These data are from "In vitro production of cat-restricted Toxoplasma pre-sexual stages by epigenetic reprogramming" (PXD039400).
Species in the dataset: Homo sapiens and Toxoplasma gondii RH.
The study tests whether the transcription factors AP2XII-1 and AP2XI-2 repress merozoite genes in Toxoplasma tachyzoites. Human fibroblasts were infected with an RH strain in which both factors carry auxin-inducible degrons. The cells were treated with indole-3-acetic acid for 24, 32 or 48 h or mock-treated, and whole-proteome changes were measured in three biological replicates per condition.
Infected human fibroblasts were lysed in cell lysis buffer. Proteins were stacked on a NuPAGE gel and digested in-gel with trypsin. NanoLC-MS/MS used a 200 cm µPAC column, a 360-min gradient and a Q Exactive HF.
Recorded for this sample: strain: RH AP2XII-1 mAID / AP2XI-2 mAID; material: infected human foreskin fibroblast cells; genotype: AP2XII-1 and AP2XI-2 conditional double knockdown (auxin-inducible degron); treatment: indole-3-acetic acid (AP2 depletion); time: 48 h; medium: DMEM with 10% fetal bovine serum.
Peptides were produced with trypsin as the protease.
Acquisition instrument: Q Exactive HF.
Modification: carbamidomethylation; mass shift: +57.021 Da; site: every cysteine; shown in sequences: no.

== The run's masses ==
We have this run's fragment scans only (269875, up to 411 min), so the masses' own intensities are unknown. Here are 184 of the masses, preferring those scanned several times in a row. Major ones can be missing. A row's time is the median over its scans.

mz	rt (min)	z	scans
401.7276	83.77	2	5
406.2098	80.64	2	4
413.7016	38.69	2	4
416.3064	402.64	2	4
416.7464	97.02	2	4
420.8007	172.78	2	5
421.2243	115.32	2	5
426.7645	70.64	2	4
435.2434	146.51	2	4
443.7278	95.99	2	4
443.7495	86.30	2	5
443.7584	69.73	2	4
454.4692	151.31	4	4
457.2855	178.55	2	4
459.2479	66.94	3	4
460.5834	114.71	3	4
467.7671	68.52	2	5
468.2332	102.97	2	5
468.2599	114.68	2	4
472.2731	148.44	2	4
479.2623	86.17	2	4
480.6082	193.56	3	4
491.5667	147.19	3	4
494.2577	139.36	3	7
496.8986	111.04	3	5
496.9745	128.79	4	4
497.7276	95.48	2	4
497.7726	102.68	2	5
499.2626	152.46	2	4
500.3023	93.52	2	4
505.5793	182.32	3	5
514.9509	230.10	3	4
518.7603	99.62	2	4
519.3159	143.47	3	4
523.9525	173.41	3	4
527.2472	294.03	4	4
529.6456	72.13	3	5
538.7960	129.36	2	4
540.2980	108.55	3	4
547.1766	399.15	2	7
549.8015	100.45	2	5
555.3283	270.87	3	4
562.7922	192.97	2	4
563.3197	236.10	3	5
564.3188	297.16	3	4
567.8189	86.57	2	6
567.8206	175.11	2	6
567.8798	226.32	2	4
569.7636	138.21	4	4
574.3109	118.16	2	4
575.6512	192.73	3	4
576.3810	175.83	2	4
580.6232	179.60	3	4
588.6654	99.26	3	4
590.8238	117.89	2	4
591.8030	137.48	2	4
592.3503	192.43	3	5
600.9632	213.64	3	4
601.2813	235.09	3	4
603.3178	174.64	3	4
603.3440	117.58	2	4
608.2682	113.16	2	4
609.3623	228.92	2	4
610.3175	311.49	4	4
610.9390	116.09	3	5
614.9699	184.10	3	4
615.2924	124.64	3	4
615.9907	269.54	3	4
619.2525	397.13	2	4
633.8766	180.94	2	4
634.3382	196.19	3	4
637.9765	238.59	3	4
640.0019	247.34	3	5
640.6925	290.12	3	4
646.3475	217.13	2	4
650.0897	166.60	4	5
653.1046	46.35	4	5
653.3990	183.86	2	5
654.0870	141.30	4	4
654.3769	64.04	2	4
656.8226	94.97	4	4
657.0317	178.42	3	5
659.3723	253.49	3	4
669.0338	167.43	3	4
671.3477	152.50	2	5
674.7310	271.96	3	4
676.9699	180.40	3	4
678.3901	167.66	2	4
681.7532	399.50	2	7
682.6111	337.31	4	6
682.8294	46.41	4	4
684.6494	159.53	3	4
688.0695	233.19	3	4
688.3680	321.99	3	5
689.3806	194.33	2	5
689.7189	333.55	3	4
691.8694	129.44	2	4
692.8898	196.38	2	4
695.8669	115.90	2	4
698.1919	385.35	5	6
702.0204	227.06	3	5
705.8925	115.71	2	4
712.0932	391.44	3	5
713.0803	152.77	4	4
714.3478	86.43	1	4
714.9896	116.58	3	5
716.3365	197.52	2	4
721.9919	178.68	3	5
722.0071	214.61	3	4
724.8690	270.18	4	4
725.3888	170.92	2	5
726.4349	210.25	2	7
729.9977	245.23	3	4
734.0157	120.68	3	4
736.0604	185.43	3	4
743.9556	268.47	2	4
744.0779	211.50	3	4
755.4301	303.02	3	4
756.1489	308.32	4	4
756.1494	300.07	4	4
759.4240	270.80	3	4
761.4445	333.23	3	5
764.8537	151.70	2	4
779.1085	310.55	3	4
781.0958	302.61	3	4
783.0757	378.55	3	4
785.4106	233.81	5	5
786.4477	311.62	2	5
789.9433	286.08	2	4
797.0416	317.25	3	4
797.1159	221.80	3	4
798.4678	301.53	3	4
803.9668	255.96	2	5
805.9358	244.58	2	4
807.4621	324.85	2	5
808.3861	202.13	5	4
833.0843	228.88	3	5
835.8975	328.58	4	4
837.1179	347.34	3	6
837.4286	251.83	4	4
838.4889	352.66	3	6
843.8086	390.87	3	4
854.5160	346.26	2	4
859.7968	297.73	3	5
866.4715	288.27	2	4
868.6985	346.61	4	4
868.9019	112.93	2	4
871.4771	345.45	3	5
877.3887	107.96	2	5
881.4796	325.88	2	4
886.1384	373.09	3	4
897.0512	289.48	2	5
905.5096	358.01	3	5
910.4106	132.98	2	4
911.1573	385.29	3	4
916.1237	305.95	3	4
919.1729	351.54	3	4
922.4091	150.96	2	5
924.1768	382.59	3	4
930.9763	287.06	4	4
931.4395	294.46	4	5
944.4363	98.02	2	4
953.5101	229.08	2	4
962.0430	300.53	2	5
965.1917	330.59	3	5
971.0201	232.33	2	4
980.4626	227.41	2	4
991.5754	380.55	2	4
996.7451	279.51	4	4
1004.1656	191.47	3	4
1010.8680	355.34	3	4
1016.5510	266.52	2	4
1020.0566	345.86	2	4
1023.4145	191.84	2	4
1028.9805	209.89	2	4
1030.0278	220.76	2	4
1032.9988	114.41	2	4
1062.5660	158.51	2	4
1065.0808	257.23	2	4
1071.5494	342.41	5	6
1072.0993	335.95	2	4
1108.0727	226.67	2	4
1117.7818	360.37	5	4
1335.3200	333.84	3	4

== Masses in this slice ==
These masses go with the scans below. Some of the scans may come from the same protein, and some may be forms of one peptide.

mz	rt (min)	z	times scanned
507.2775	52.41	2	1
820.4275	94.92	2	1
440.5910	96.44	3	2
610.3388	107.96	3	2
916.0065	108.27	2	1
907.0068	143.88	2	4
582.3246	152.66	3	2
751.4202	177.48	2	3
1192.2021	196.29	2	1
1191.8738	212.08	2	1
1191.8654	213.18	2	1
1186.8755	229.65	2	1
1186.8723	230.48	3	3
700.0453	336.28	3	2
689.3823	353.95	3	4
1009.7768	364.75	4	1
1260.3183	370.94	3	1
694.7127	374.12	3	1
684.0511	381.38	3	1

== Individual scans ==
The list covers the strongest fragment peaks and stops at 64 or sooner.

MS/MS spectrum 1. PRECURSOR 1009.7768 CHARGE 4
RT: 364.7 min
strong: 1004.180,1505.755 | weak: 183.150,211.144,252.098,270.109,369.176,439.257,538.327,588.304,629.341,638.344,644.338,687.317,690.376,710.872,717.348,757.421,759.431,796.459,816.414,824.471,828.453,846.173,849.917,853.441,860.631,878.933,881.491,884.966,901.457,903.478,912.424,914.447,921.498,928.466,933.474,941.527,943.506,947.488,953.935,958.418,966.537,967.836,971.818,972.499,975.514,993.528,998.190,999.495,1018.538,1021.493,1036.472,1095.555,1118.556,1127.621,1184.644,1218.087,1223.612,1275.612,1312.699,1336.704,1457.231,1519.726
Fragment annotation: y(26)^3 1004.18, y(26)^2 1505.76, y(25)^2 1457.23, y(5) 644.34, y(12) 1312.70, y(9) 1127.62, y(7) 828.45, b(6) 717.35, b(7) 816.41, int PLVE 439.26, y(6) 757.42, y(10) 1184.64, b(5) 588.30, y(25)^3 971.82, int PL-CO 183.15, int PL 211.14, int PLVEV 538.33
Interpretation: YDPLVEVPLPPGIVIWTQHQYYDGAGWLALPDREK [0.90]
Protein: S15 sporozoite-expressed protein (TGRH88_055940, A0A7J6JZK0, Toxoplasma gondii)

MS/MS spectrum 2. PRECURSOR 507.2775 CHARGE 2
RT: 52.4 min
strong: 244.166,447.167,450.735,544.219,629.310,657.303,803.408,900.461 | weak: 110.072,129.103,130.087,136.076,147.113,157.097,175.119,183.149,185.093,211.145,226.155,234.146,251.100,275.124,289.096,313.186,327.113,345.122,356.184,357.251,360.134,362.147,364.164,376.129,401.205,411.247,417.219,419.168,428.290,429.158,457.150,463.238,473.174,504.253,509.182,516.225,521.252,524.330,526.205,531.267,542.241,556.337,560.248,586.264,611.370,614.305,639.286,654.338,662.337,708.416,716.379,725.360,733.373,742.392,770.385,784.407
Fragment annotation: y(7) 803.41, int PSCQA 544.22, b(6) 657.30, y(2) 244.17, y(8)^2 450.74, y(8) 900.46, int SCQA 447.17, a(6) 629.31, y(6) 716.38, b(6)-H2O 639.29, int CQA 360.13, b(7) 770.39, b(5) 586.26, a(7) 742.39, y(1)-H2O 129.10, y(2)-H2O 226.16, y(1) 147.11, int SCQ 376.13, y(5) 556.34, int PSC-H2O 327.11, y(4) 428.29, int PSC 345.12, a(2) 183.15, int PS-CO 157.10, int QAI 313.19, y(3) 357.25, int CQ 289.10, int PS 185.09, y(1)-NH3 130.09, b(2) 211.15
Interpretation: LPSCQAIPK [0.99]
Protein: S15 sporozoite-expressed protein (TGRH88_055940, A0A7J6JZK0, Toxoplasma gondii)

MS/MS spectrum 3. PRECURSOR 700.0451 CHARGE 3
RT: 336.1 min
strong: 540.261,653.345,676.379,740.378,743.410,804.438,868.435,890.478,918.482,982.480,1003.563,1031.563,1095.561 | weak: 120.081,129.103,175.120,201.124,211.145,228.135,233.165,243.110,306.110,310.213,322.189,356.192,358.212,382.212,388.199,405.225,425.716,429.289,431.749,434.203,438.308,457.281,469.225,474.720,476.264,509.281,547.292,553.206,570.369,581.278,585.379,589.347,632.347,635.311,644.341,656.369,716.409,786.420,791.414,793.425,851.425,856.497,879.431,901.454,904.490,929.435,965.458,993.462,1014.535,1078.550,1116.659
Fragment annotation: b(7) 890.48, y(8)-CH4SO 918.48, b(8) 1003.56, y(6)-CH4SO 676.38, y(6) 740.38, y(8) 982.48, y(7)-CH4SO 804.44, y(9)-CH4SO 1031.56, y(5) 653.35, y(7) 868.44, b(6) 743.41, y(9) 1095.56, y(4) 540.26, y(5)-CH4SO 589.35, y(8)-NH3 965.46, y(4)-CH4SO 476.26, b(5) 644.34, int PLVF 457.28, int PLV 310.21, int PLVFI 570.37, y(3) 469.23, F immonium 120.08, y(7)-H2O^2 425.72, y(2) 322.19, int PL 211.15, int KPLV 438.31, y(1) 175.12, y(3)-CH4SO 405.23, b(2) 306.11, int LN 228.14, b(3) 434.20, int NQ 243.11, int SL 201.12, int LNQ 356.19
Interpretation: SW(+31.99)KPLVFILNQSLAM(+15.99)FR [0.90]
Protein: S15 sporozoite-expressed protein (TGRH88_055940, A0A7J6JZK0, Toxoplasma gondii)

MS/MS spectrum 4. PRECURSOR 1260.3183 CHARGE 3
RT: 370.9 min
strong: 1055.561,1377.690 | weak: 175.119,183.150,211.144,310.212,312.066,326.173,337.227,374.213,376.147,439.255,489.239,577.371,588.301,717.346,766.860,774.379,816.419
Against scan 1, this peptide measures about 257.15 Da lighter. Shared peaks include that scan's b(5), b(6) and b(7). Moved by the same mass: scan 1's y(12) to 1055.56 (y(10) here).
Fragment annotation: y(10) 1055.56, b(7) 816.42, b(6) 717.35, int PLVE 439.26, int PPGIVI 577.37, b(5) 588.30, int PL 211.14, b(4) 489.24, int PLV 310.21, b(3) 376.15, int PL-CO 183.15, y(1) 175.12
Interpretation: YDPLVEVPLPPGIVIWTQHQYYDGAGWLALPDR [0.60]
Protein: S15 sporozoite-expressed protein (TGRH88_055940, A0A7J6JZK0, Toxoplasma gondii), if the peptide is right

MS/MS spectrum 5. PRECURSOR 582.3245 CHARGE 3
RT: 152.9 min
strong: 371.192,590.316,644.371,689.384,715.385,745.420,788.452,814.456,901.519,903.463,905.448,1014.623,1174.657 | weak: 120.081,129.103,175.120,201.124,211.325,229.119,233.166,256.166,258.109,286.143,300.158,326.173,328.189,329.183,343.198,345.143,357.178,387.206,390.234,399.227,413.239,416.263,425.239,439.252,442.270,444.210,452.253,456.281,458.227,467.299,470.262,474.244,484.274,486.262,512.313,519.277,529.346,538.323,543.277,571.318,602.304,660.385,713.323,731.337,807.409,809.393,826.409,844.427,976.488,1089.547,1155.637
Fragment annotation: y(8) 901.52, y(7) 788.45, y(6) 689.38, y(10) 1174.66, y(5) 590.32, y(9) 1014.62, y(11)^2 644.37, b(6)-H2O 713.32, b(7)-H2O 826.41, b(10) 1155.64, b(7) 844.43, y(4) 519.28, int ENL 357.18, b(6) 731.34, int VAE 300.16, y(8)-H2O^2 442.27, y(3) 390.23, b(5) 571.32, int VVAE 399.23, b(4) 458.23, y(1)-H2O 129.10, int AEK 329.18, int LCL 387.21, int AEKD 444.21, b(3)-H2O 326.17, int TEN 345.14
Interpretation: LTENLCLLVVAEKDK [0.99]
Protein: S15 sporozoite-expressed protein (TGRH88_055940, A0A7J6JZK0, Toxoplasma gondii)
Another precursor seems to contribute: LASIVEQVSVLQNQGR (3+, m/z 580.99): y(1) 175.12, y(4) 474.24, y(5) 602.30, y(6) 715.39, y(7) 814.46

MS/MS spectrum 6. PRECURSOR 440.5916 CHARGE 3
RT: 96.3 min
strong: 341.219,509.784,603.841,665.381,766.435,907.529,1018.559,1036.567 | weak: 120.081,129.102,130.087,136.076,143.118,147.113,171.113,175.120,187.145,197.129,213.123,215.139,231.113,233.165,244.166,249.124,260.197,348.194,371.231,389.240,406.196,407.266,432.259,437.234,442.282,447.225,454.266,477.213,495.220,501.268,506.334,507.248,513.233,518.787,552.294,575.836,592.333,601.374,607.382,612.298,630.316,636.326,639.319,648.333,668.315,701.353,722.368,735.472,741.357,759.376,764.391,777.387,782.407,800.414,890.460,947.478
Fragment annotation: y(9) 1036.57, y(8) 907.53, y(11)^2 603.84, y(9)-H2O 1018.56, y(9)-H2O^2 509.78, y(9)^2 518.79, F immonium 120.08, a(2) 143.12, y(5) 607.38, y(2) 260.20, y(3) 407.27, y(6) 735.47, y(1) 147.11, y(1)-H2O 129.10, y(8)^2 454.27, y(4) 506.33, y(1)-NH3 130.09, b(2) 171.11, int TVF 348.19
Interpretation: LGIEGDKTVFLK [0.99]
Protein: S15 sporozoite-expressed protein (TGRH88_055940, A0A7J6JZK0, Toxoplasma gondii)

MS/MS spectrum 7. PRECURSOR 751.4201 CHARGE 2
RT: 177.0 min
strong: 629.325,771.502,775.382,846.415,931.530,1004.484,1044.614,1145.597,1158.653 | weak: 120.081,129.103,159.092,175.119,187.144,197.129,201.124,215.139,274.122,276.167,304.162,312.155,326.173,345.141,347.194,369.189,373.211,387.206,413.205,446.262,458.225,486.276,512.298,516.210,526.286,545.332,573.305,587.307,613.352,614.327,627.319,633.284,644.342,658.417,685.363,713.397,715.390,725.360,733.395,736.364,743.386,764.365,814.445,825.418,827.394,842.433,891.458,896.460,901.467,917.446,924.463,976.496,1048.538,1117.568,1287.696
Against scan 5, this peptide measures about 243.13 Da lighter. Shared peaks include scan 5's b(4). Shifted by that mass: that scan's y(5) to 347.19 (y(3) here), y(6) to 446.26 (y(4) here), y(7) to 545.33 (y(5) here), y(9) to 771.50 (y(7) here), y(10) to 931.53 (y(8) here).
Fragment annotation: y(8) 931.53, y(10) 1158.65, y(7) 771.50, y(9) 1044.61, y(11) 1287.70, y(4) 446.26, y(6) 658.42, y(5) 545.33, int LCL 387.21, y(3) 347.19, int CLLV 486.28, b(2)-H2O 197.13, b(3)-H2O 326.17, b(7)-NH3 827.39, int TEN 345.14, b(4) 458.23, b(2) 215.14, y(1)-H2O 129.10, a(2) 187.14
Interpretation: LTENLCLLVVAEK [0.99]
Protein: S15 sporozoite-expressed protein (TGRH88_055940, A0A7J6JZK0, Toxoplasma gondii)

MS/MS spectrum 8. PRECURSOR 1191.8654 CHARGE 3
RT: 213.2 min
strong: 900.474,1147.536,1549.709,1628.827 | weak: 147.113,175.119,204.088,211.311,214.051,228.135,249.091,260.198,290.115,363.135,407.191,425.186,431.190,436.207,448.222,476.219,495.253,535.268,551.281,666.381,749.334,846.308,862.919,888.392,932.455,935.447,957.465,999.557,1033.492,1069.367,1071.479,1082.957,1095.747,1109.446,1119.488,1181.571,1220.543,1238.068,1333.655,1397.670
Fragment annotation: y(15) 1628.83, y(28)^2 1549.71, y(8) 900.47, b(3) 363.14, a(4) 448.22, y(9) 999.56, y(6) 666.38, b(2) 249.09, b(4) 476.22, int GSYV 407.19, y(2) 260.20, int NI 228.14, y(1) 147.11
Interpretation: TM(+15.99)NISCVDYN(+0.98)GGFACTHPSTNMVVAYGSYVLK [0.85]
Protein: S15 sporozoite-expressed protein (TGRH88_055940, A0A7J6JZK0, Toxoplasma gondii)

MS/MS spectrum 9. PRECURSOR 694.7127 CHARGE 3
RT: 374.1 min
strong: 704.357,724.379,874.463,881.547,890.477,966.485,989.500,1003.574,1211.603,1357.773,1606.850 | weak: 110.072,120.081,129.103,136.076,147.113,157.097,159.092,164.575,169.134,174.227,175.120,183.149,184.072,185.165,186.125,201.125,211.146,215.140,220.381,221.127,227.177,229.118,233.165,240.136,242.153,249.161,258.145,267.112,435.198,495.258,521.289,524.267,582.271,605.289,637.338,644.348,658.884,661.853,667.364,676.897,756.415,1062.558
Relative to scan 3, the neutral mass is about 16.00 Da lighter. Recurring here: that scan's b(5), b(7), b(8) and y(1). Moved by the same mass: scan 3's y(4) to 524.27, y(5) to 637.34, y(6) to 724.38, y(8) to 966.49.
Fragment annotation: y(8) 966.49, y(6) 724.38, b(8) 1003.57, b(7) 890.48, y(9)-NH3 1062.56, y(4) 524.27, y(5) 637.34, y(11)-NH3^2 661.85, b(5) 644.35, F immonium 120.08, W immonium 159.09, y(1) 175.12, int PL 211.15, int IL 227.18, int PL-CO 183.15, int SL 201.13
Interpretation: SW(+31.99)KPLVFILNQSLAMFR [0.85]
Protein: S15 sporozoite-expressed protein (TGRH88_055940, A0A7J6JZK0, Toxoplasma gondii)

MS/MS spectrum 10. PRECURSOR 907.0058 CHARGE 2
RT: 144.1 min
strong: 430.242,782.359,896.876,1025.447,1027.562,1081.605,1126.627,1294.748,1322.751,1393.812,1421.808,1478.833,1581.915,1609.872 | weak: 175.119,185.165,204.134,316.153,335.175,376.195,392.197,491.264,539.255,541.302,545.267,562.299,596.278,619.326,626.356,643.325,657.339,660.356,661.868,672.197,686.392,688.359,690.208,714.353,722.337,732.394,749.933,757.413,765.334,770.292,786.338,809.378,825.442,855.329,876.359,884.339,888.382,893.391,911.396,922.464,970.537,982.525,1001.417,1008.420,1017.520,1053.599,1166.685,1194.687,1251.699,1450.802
Fragment annotation: a(14) 1393.81, b(15) 1478.83, b(13) 1322.75, b(14) 1421.81, a(13) 1294.75, b(16) 1609.87, b(10) 1081.61, b(11) 1194.69, b(12) 1251.70, y(4) 392.20, a(10) 1053.60, y(5) 491.26, a(11) 1166.69, b(12)^2 626.36, b(6) 686.39, b(9) 982.53, y(7) 619.33, y(2) 204.13, y(8) 732.39, y(3) 335.18, y(6) 562.30, b(17)-NH3^2 825.44, b(13)^2 661.87, b(10)^2 541.30, y(6)-NH3 545.27, b(3) 316.15
Interpretation: SVELTRPQAVLGAVGMGK [0.99]
Protein: S15 sporozoite-expressed protein (TGRH88_055940, A0A7J6JZK0, Toxoplasma gondii)
Another precursor seems to contribute: LCSGPGIVGNVLVDPSAR (2+, m/z 905.98): y(1) 175.12, y(4) 430.24, y(9) 970.54, y(11) 1126.63, y(15) 1450.80

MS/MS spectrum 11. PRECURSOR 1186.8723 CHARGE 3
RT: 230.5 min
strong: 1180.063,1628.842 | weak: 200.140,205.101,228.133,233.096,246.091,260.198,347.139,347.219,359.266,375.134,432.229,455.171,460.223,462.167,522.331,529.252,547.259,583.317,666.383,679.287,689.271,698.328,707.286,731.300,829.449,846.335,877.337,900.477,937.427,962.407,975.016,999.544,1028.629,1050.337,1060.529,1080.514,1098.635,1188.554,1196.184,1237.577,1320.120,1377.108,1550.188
Fragment annotation: y(15) 1628.84, y(22)^2 1180.06, y(23)^2 1237.58, y(8) 900.48, y(9) 999.54, b(3) 347.14, y(7) 829.45, y(6) 666.38, y(10) 1098.64, b(2) 233.10, b(6)-H2O 689.27, a(4) 432.23, b(4) 460.22, b(5) 547.26, a(2) 205.10, int NI-CO 200.14, b(6) 707.29, y(4) 522.33, a(6) 679.29, int SCVD 462.17, int NI 228.13, y(3) 359.27, y(2) 260.20, int CVD 375.13, b(5)-H2O 529.25, int MN 246.09
Interpretation: TMNISCVDYN(+0.98)GGFACTHPSTNMVVAYGSYVLK via the M+1 peak [0.90]
Protein: S15 sporozoite-expressed protein (TGRH88_055940, A0A7J6JZK0, Toxoplasma gondii)

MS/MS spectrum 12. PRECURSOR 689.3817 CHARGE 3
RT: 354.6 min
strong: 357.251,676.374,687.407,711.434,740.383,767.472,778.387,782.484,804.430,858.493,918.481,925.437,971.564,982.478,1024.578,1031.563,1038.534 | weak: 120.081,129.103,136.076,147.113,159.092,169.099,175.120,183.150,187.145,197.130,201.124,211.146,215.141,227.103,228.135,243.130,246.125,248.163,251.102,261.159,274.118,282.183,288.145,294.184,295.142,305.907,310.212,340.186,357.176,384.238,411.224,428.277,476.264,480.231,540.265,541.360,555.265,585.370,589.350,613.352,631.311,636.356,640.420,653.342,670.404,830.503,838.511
Relative to scan 3, the neutral mass is about 31.99 Da lighter. The peaks in common include scan 3's y(1), y(4), y(5), y(6) and y(8). Moved by the same mass: scan 3's b(2) to 274.12, b(7) to 858.49, b(8) to 971.56.
Fragment annotation: b(7) 858.49, y(6) 740.38, y(9)-CH4SO 1031.56, y(8) 982.48, b(8) 971.56, y(8)-CH4SO 918.48, y(5) 653.34, y(5)-CH4SO 589.35, y(4) 540.27, F immonium 120.08, y(4)-CH4SO 476.26, W immonium 159.09, a(2) 246.13, y(1) 175.12, b(2) 274.12
Interpretation: SWKPLVFILNQSLAM(+15.99)FR [0.99]
Protein: S15 sporozoite-expressed protein (TGRH88_055940, A0A7J6JZK0, Toxoplasma gondii)

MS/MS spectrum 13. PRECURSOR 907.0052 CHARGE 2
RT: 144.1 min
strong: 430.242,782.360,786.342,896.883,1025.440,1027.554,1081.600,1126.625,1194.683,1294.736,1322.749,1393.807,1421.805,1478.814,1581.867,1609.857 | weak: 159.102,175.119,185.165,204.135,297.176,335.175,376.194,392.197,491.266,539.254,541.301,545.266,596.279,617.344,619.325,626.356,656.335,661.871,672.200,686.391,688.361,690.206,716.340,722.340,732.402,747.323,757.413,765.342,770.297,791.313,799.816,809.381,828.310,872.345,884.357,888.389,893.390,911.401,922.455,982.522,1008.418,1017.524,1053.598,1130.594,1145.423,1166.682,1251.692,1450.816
Same precursor as scan 10 and at about the same time. The peaks in common include scan 10's b(15), b(16), y(2), y(3), y(4), y(5), y(7) and y(8).
Fragment annotation: a(14) 1393.81, b(13) 1322.75, b(14) 1421.81, b(15) 1478.81, b(10) 1081.60, b(16) 1609.86, a(16) 1581.87, b(11) 1194.68, b(12) 1251.69, y(4) 392.20, a(11) 1166.68, b(12)^2 626.36, b(9) 982.52, a(10) 1053.60, y(5) 491.27, b(6) 686.39, y(7) 619.33, y(2) 204.14, b(13)^2 661.87, y(8) 732.40, b(10)^2 541.30, y(3) 335.18, b(12)-H2O^2 617.34, y(6)-NH3 545.27
Interpretation: SVELTRPQAVLGAVGMGK [0.98]
Protein: S15 sporozoite-expressed protein (TGRH88_055940, A0A7J6JZK0, Toxoplasma gondii)

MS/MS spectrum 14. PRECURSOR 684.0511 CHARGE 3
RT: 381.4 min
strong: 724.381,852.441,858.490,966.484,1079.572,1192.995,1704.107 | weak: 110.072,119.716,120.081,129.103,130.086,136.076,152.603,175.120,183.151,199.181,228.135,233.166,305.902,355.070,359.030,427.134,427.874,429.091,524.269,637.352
Compared with scan 12, this peptide measures about 15.99 Da lighter. Recurring here: that scan's b(7) and y(1). Shifted by that mass: scan 12's y(4) to 524.27, y(5) to 637.35, y(6) to 724.38, y(8) to 966.48.
Fragment annotation: y(8) 966.48, y(7) 852.44, y(6) 724.38, y(9) 1079.57, b(7) 858.49, y(5) 637.35, y(4) 524.27, F immonium 120.08, y(1) 175.12, int LN 228.14
Interpretation: SWKPLVFILNQSLAMFR [0.99]
Protein: S15 sporozoite-expressed protein (TGRH88_055940, A0A7J6JZK0, Toxoplasma gondii)

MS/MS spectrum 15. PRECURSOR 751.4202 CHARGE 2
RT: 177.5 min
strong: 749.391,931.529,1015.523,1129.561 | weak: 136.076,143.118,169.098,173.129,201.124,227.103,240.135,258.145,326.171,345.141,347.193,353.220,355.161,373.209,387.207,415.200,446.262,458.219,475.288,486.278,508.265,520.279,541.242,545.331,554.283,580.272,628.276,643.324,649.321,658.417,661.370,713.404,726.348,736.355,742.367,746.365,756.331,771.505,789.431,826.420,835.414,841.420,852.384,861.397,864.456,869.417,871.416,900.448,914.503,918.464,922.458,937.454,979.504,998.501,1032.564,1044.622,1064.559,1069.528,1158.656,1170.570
Same precursor as scan 7. The peaks in common include scan 7's y(3), y(4), y(5), y(6), y(7), y(8), y(9) and y(10).
Fragment annotation: y(8) 931.53, y(7) 771.51, y(10) 1158.66, y(9) 1044.62, y(4) 446.26, y(6) 658.42, y(5) 545.33, y(2)-H2O 258.15, int LCL 387.21, y(3) 347.19, int CLLV 486.28, b(4) 458.22, y(8)-NH3 914.50, b(5)-NH3 554.28, int TEN 345.14, b(3)-H2O 326.17, b(7)-H2O 826.42
Interpretation: LTENLCLLVVAEK [0.99]
Protein: S15 sporozoite-expressed protein (TGRH88_055940, A0A7J6JZK0, Toxoplasma gondii)

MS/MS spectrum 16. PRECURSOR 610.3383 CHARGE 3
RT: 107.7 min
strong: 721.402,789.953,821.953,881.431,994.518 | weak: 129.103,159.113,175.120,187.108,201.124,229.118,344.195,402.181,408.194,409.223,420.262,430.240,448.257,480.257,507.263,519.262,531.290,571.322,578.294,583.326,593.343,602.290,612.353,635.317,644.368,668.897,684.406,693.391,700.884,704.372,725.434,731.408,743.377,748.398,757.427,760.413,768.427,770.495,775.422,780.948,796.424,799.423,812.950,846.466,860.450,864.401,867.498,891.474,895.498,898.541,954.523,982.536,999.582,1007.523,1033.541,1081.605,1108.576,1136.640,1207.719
Relative to scan 10, this peptide measures about 16.00 Da heavier. Recurring here: that scan's b(9) and b(10). Moved by the same mass: that scan's y(4) to 408.19, y(5) to 507.26, y(6) to 578.29, y(7) to 635.32, y(8) to 748.40.
Fragment annotation: y(16)-CH4SO^2 789.95, y(16)^2 821.95, b(15)-NH3^2 731.41, y(15)-CH4SO^2 725.43, y(7) 635.32, y(8) 748.40, y(15)^2 757.43, b(9) 982.54, a(2) 159.11, y(14)^2 700.88, b(10) 1081.61, y(16)-H2O^2 812.95, y(7)-CH4SO 571.32, y(4) 408.19, y(4)-CH4SO 344.20, y(8)-CH4SO 684.41, y(5) 507.26, y(6) 578.29, b(2) 187.11, y(1)-H2O 129.10
Interpretation: SVELTRPQAVLGAVGM(+15.99)GK [0.99]
Protein: S15 sporozoite-expressed protein (TGRH88_055940, A0A7J6JZK0, Toxoplasma gondii)

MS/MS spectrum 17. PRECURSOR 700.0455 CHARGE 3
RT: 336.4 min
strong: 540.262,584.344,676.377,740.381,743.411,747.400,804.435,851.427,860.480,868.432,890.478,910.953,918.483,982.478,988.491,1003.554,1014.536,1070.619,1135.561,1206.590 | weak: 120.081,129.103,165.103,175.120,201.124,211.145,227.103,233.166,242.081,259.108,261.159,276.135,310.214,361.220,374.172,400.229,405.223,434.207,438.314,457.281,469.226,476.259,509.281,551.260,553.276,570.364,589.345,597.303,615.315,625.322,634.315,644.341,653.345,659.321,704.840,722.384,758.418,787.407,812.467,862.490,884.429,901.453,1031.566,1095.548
The same precursor as scan 3 and at about the same time. The peaks in common include that scan's y(1), y(3), y(4), y(5), y(6), y(7), y(8) and y(9).
Fragment annotation: y(8)-CH4SO 918.48, b(7) 890.48, y(6)-CH4SO 676.38, y(6) 740.38, b(8) 1003.55, y(7) 868.43, y(8) 982.48, b(6) 743.41, y(7)-CH4SO 804.44, y(4) 540.26, y(5)-CH4SO 589.35, y(5) 653.35, y(9) 1095.55, y(9)-CH4SO 1031.57, y(4)-CH4SO 476.26, F immonium 120.08, b(5) 644.34, int PLVF 457.28, y(3) 469.23, int PLVFI 570.36, y(3)-CH4SO 405.22, y(1) 175.12, b(3) 434.21, int PLV 310.21
Interpretation: SW(+31.99)KPLVFILNQSLAM(+15.99)FR [0.85]
Protein: S15 sporozoite-expressed protein (TGRH88_055940, A0A7J6JZK0, Toxoplasma gondii)

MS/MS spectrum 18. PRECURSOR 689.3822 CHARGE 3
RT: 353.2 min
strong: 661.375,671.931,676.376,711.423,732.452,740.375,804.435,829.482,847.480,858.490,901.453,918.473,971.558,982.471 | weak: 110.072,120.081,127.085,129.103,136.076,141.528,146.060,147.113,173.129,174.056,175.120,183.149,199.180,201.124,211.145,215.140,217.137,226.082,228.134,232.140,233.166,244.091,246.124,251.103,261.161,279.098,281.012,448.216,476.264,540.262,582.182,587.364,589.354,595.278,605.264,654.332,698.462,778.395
The same precursor as scan 12. The peaks in common include that scan's b(7), b(8), y(1), y(4), y(6) and y(8).
Fragment annotation: b(7) 858.49, y(6)-CH4SO 676.38, y(7)-CH4SO 804.44, b(8) 971.56, y(6) 740.38, b(6) 711.42, y(8) 982.47, y(4) 540.26, y(4)-CH4SO 476.26, F immonium 120.08, y(1) 175.12, a(2) 246.12
Interpretation: SWKPLVFILNQSLAM(+15.99)FR [0.90]
Protein: S15 sporozoite-expressed protein (TGRH88_055940, A0A7J6JZK0, Toxoplasma gondii)

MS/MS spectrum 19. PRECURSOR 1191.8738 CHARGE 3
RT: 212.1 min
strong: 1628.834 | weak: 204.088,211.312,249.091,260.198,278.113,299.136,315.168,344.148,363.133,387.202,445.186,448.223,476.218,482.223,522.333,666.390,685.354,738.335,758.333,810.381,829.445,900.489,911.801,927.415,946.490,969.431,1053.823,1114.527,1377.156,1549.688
The same precursor as scan 8. Recurring here: scan 8's b(2), b(3), b(4), y(2), y(6), y(8), y(15) and y(28)^2.
Fragment annotation: y(15) 1628.83, y(28)^2 1549.69, y(8) 900.49, b(3) 363.13, y(6) 666.39, y(20)-NH3^2 1114.53, y(7) 829.45, a(4) 448.22, b(2) 249.09, b(4) 476.22, y(4) 522.33, b(3)-CH4SO 299.14, int NIS 315.17, y(2) 260.20
Interpretation: TM(+15.99)NISCVDYN(+0.98)GGFACTHPSTNMVVAYGSYVLK [0.70]; TM(+15.99)NISCVDYNGGFACTHPSTNMVVAYGSYVLK via the M+1 peak [0.15]
Deamidation and a 13C precursor both add about 1 Da.
Protein: S15 sporozoite-expressed protein (TGRH88_055940, A0A7J6JZK0, Toxoplasma gondii)

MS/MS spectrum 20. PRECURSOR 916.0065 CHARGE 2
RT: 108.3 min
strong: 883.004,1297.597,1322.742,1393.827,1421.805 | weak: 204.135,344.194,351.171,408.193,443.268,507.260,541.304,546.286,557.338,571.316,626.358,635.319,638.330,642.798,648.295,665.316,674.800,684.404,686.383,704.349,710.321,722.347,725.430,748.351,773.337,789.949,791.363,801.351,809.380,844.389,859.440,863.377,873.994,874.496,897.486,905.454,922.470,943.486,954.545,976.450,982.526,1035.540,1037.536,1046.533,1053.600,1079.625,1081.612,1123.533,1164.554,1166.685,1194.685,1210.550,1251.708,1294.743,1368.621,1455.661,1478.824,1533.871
Fragment annotation: prec-CH4SO^2 883.00, b(13) 1322.74, b(14) 1421.81, b(15) 1478.82, b(11) 1194.69, a(13) 1294.74, a(11) 1166.69, b(12) 1251.71, b(9) 982.53, y(12)-CH4SO 1079.63, y(4)-CH4SO 344.19, b(12)^2 626.36, b(6) 686.38, y(4) 408.19, y(7)-CH4SO 571.32, y(8)-CH4SO 684.40, b(10)^2 541.30, y(5) 507.26, y(2) 204.14, y(7) 635.32, y(3) 351.17
Interpretation: SVELTRPQAVLGAVGM(+15.99)GK via the M+2 peak [0.99]
Protein: S15 sporozoite-expressed protein (TGRH88_055940, A0A7J6JZK0, Toxoplasma gondii)

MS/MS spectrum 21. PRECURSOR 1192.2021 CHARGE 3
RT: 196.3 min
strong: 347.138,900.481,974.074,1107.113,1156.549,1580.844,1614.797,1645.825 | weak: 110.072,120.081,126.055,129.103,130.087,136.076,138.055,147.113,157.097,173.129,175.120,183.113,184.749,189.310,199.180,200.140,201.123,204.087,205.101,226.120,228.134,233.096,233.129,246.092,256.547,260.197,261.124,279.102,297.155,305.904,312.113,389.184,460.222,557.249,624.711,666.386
Fragment annotation: y(15) 1645.83, y(8) 900.48, b(3) 347.14, y(6) 666.39, b(2) 233.10, b(4) 460.22, a(2) 205.10, y(2) 260.20, Y immonium 136.08, F immonium 120.08, y(1) 147.11, y(1)-H2O 129.10, H immonium 110.07, y(1)-NH3 130.09
Interpretation: TMNISCVDYNGGFACTHPSTN(+0.98)M(+15.99)VVAYGSYVLK via the M+1 peak [0.80]; TMNISCVDYN(+0.98)GGFACTHPSTNM(+15.99)VVAYGSYVLK via the M+1 peak [0.10]
Protein: S15 sporozoite-expressed protein (TGRH88_055940, A0A7J6JZK0, Toxoplasma gondii)

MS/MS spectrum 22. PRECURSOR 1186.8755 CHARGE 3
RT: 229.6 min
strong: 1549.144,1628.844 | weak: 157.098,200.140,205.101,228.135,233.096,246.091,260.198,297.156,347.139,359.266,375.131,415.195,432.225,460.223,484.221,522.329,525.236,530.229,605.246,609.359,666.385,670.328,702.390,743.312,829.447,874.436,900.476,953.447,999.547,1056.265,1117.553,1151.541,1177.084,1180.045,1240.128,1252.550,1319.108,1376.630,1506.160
Fragment annotation: y(15) 1628.84, y(24)^2 1319.11, y(8) 900.48, y(22)^2 1180.05, y(9) 999.55, b(3) 347.14, y(27)^2 1506.16, y(6) 666.39, y(7) 829.45, y(25)^2 1376.63, y(21)^2 1151.54, b(2) 233.10, y(16)-H2O^2 874.44, b(5)-NH3 530.23, a(2) 205.10, int NI-CO 200.14, a(4) 432.23, y(4) 522.33, b(4) 460.22, y(3) 359.27, y(5) 609.36, int NI 228.14, y(2) 260.20, int CVD 375.13, int MN 246.09
Interpretation: TMNISCVDYN(+0.98)GGFACTHPSTNMVVAYGSYVLK via the M+1 peak [0.90]
Protein: S15 sporozoite-expressed protein (TGRH88_055940, A0A7J6JZK0, Toxoplasma gondii)

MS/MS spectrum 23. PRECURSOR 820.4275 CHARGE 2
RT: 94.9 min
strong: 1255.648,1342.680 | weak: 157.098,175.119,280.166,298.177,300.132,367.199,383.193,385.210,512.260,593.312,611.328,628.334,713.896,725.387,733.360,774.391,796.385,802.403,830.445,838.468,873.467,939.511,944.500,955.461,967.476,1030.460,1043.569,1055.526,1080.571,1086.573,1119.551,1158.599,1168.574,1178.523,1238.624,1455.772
Fragment annotation: y(11) 1255.65, y(12) 1342.68, y(8) 944.50, y(9) 1043.57, y(7) 873.47, y(6) 774.39, y(10) 1158.60, y(13) 1455.77, y(11)-NH3 1238.62, y(5) 611.33, b(4) 385.21, y(4) 512.26, b(3)-H2O 280.17, b(3) 298.18, b(4)-H2O 367.20, y(11)^2 628.33, y(1) 175.12, a(2) 157.10, y(5)-H2O 593.31, int PDVA 383.19
Interpretation: SPISPDVAVYVHAER [0.99]
Protein: S15 sporozoite-expressed protein (TGRH88_055940, A0A7J6JZK0, Toxoplasma gondii)

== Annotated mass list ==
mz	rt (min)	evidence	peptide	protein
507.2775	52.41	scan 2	LPSCQAIPK	S15 sporozoite-expressed protein (A0A7J6JZK0)
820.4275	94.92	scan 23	SPISPDVAVYVHAER	S15 sporozoite-expressed protein (A0A7J6JZK0)
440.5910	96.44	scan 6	LGIEGDKTVFLK	S15 sporozoite-expressed protein (A0A7J6JZK0)
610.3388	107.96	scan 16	SVELTRPQAVLGAVGM(+15.99)GK	S15 sporozoite-expressed protein (A0A7J6JZK0)
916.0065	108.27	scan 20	SVELTRPQAVLGAVGM(+15.99)GK via the M+2 peak	S15 sporozoite-expressed protein (A0A7J6JZK0)
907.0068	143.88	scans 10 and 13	SVELTRPQAVLGAVGMGK	S15 sporozoite-expressed protein (A0A7J6JZK0)
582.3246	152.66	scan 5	LTENLCLLVVAEKDK	S15 sporozoite-expressed protein (A0A7J6JZK0)
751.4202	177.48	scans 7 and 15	LTENLCLLVVAEK	S15 sporozoite-expressed protein (A0A7J6JZK0)
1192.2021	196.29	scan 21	TMNISCVDYNGGFACTHPSTN(+0.98)M(+15.99)VVAYGSYVLK via the M+1 peak (uncertain)	S15 sporozoite-expressed protein (A0A7J6JZK0)
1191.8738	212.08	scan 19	TM(+15.99)NISCVDYN(+0.98)GGFACTHPSTNMVVAYGSYVLK (uncertain)	S15 sporozoite-expressed protein (A0A7J6JZK0)
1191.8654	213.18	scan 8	TM(+15.99)NISCVDYN(+0.98)GGFACTHPSTNMVVAYGSYVLK	S15 sporozoite-expressed protein (A0A7J6JZK0)
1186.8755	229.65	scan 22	TMNISCVDYN(+0.98)GGFACTHPSTNMVVAYGSYVLK via the M+1 peak	S15 sporozoite-expressed protein (A0A7J6JZK0)
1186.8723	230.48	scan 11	TMNISCVDYN(+0.98)GGFACTHPSTNMVVAYGSYVLK via the M+1 peak	S15 sporozoite-expressed protein (A0A7J6JZK0)
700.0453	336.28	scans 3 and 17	SW(+31.99)KPLVFILNQSLAM(+15.99)FR	S15 sporozoite-expressed protein (A0A7J6JZK0)
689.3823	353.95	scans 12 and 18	SWKPLVFILNQSLAM(+15.99)FR	S15 sporozoite-expressed protein (A0A7J6JZK0)
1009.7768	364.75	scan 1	YDPLVEVPLPPGIVIWTQHQYYDGAGWLALPDREK	S15 sporozoite-expressed protein (A0A7J6JZK0)
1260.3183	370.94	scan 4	YDPLVEVPLPPGIVIWTQHQYYDGAGWLALPDR (uncertain)	S15 sporozoite-expressed protein (A0A7J6JZK0), if the peptide is right
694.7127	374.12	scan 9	SW(+31.99)KPLVFILNQSLAMFR	S15 sporozoite-expressed protein (A0A7J6JZK0)
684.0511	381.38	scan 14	SWKPLVFILNQSLAMFR	S15 sporozoite-expressed protein (A0A7J6JZK0)

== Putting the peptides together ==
- Scans 1, 2, 3, 5, 6, 7, 8, 9, 10, 11, 12, 13, 14, 15, 16, 17, 18, 19, 20, 21, 22 and 23: 9 peptides of S15 sporozoite-expressed protein (TGRH88_055940, A0A7J6JZK0, Toxoplasma gondii). These scans cover residues 57-91, 137-163, 170-233, 238-246 and 271-288 of its 448 residues. Scan 4 may belong here too.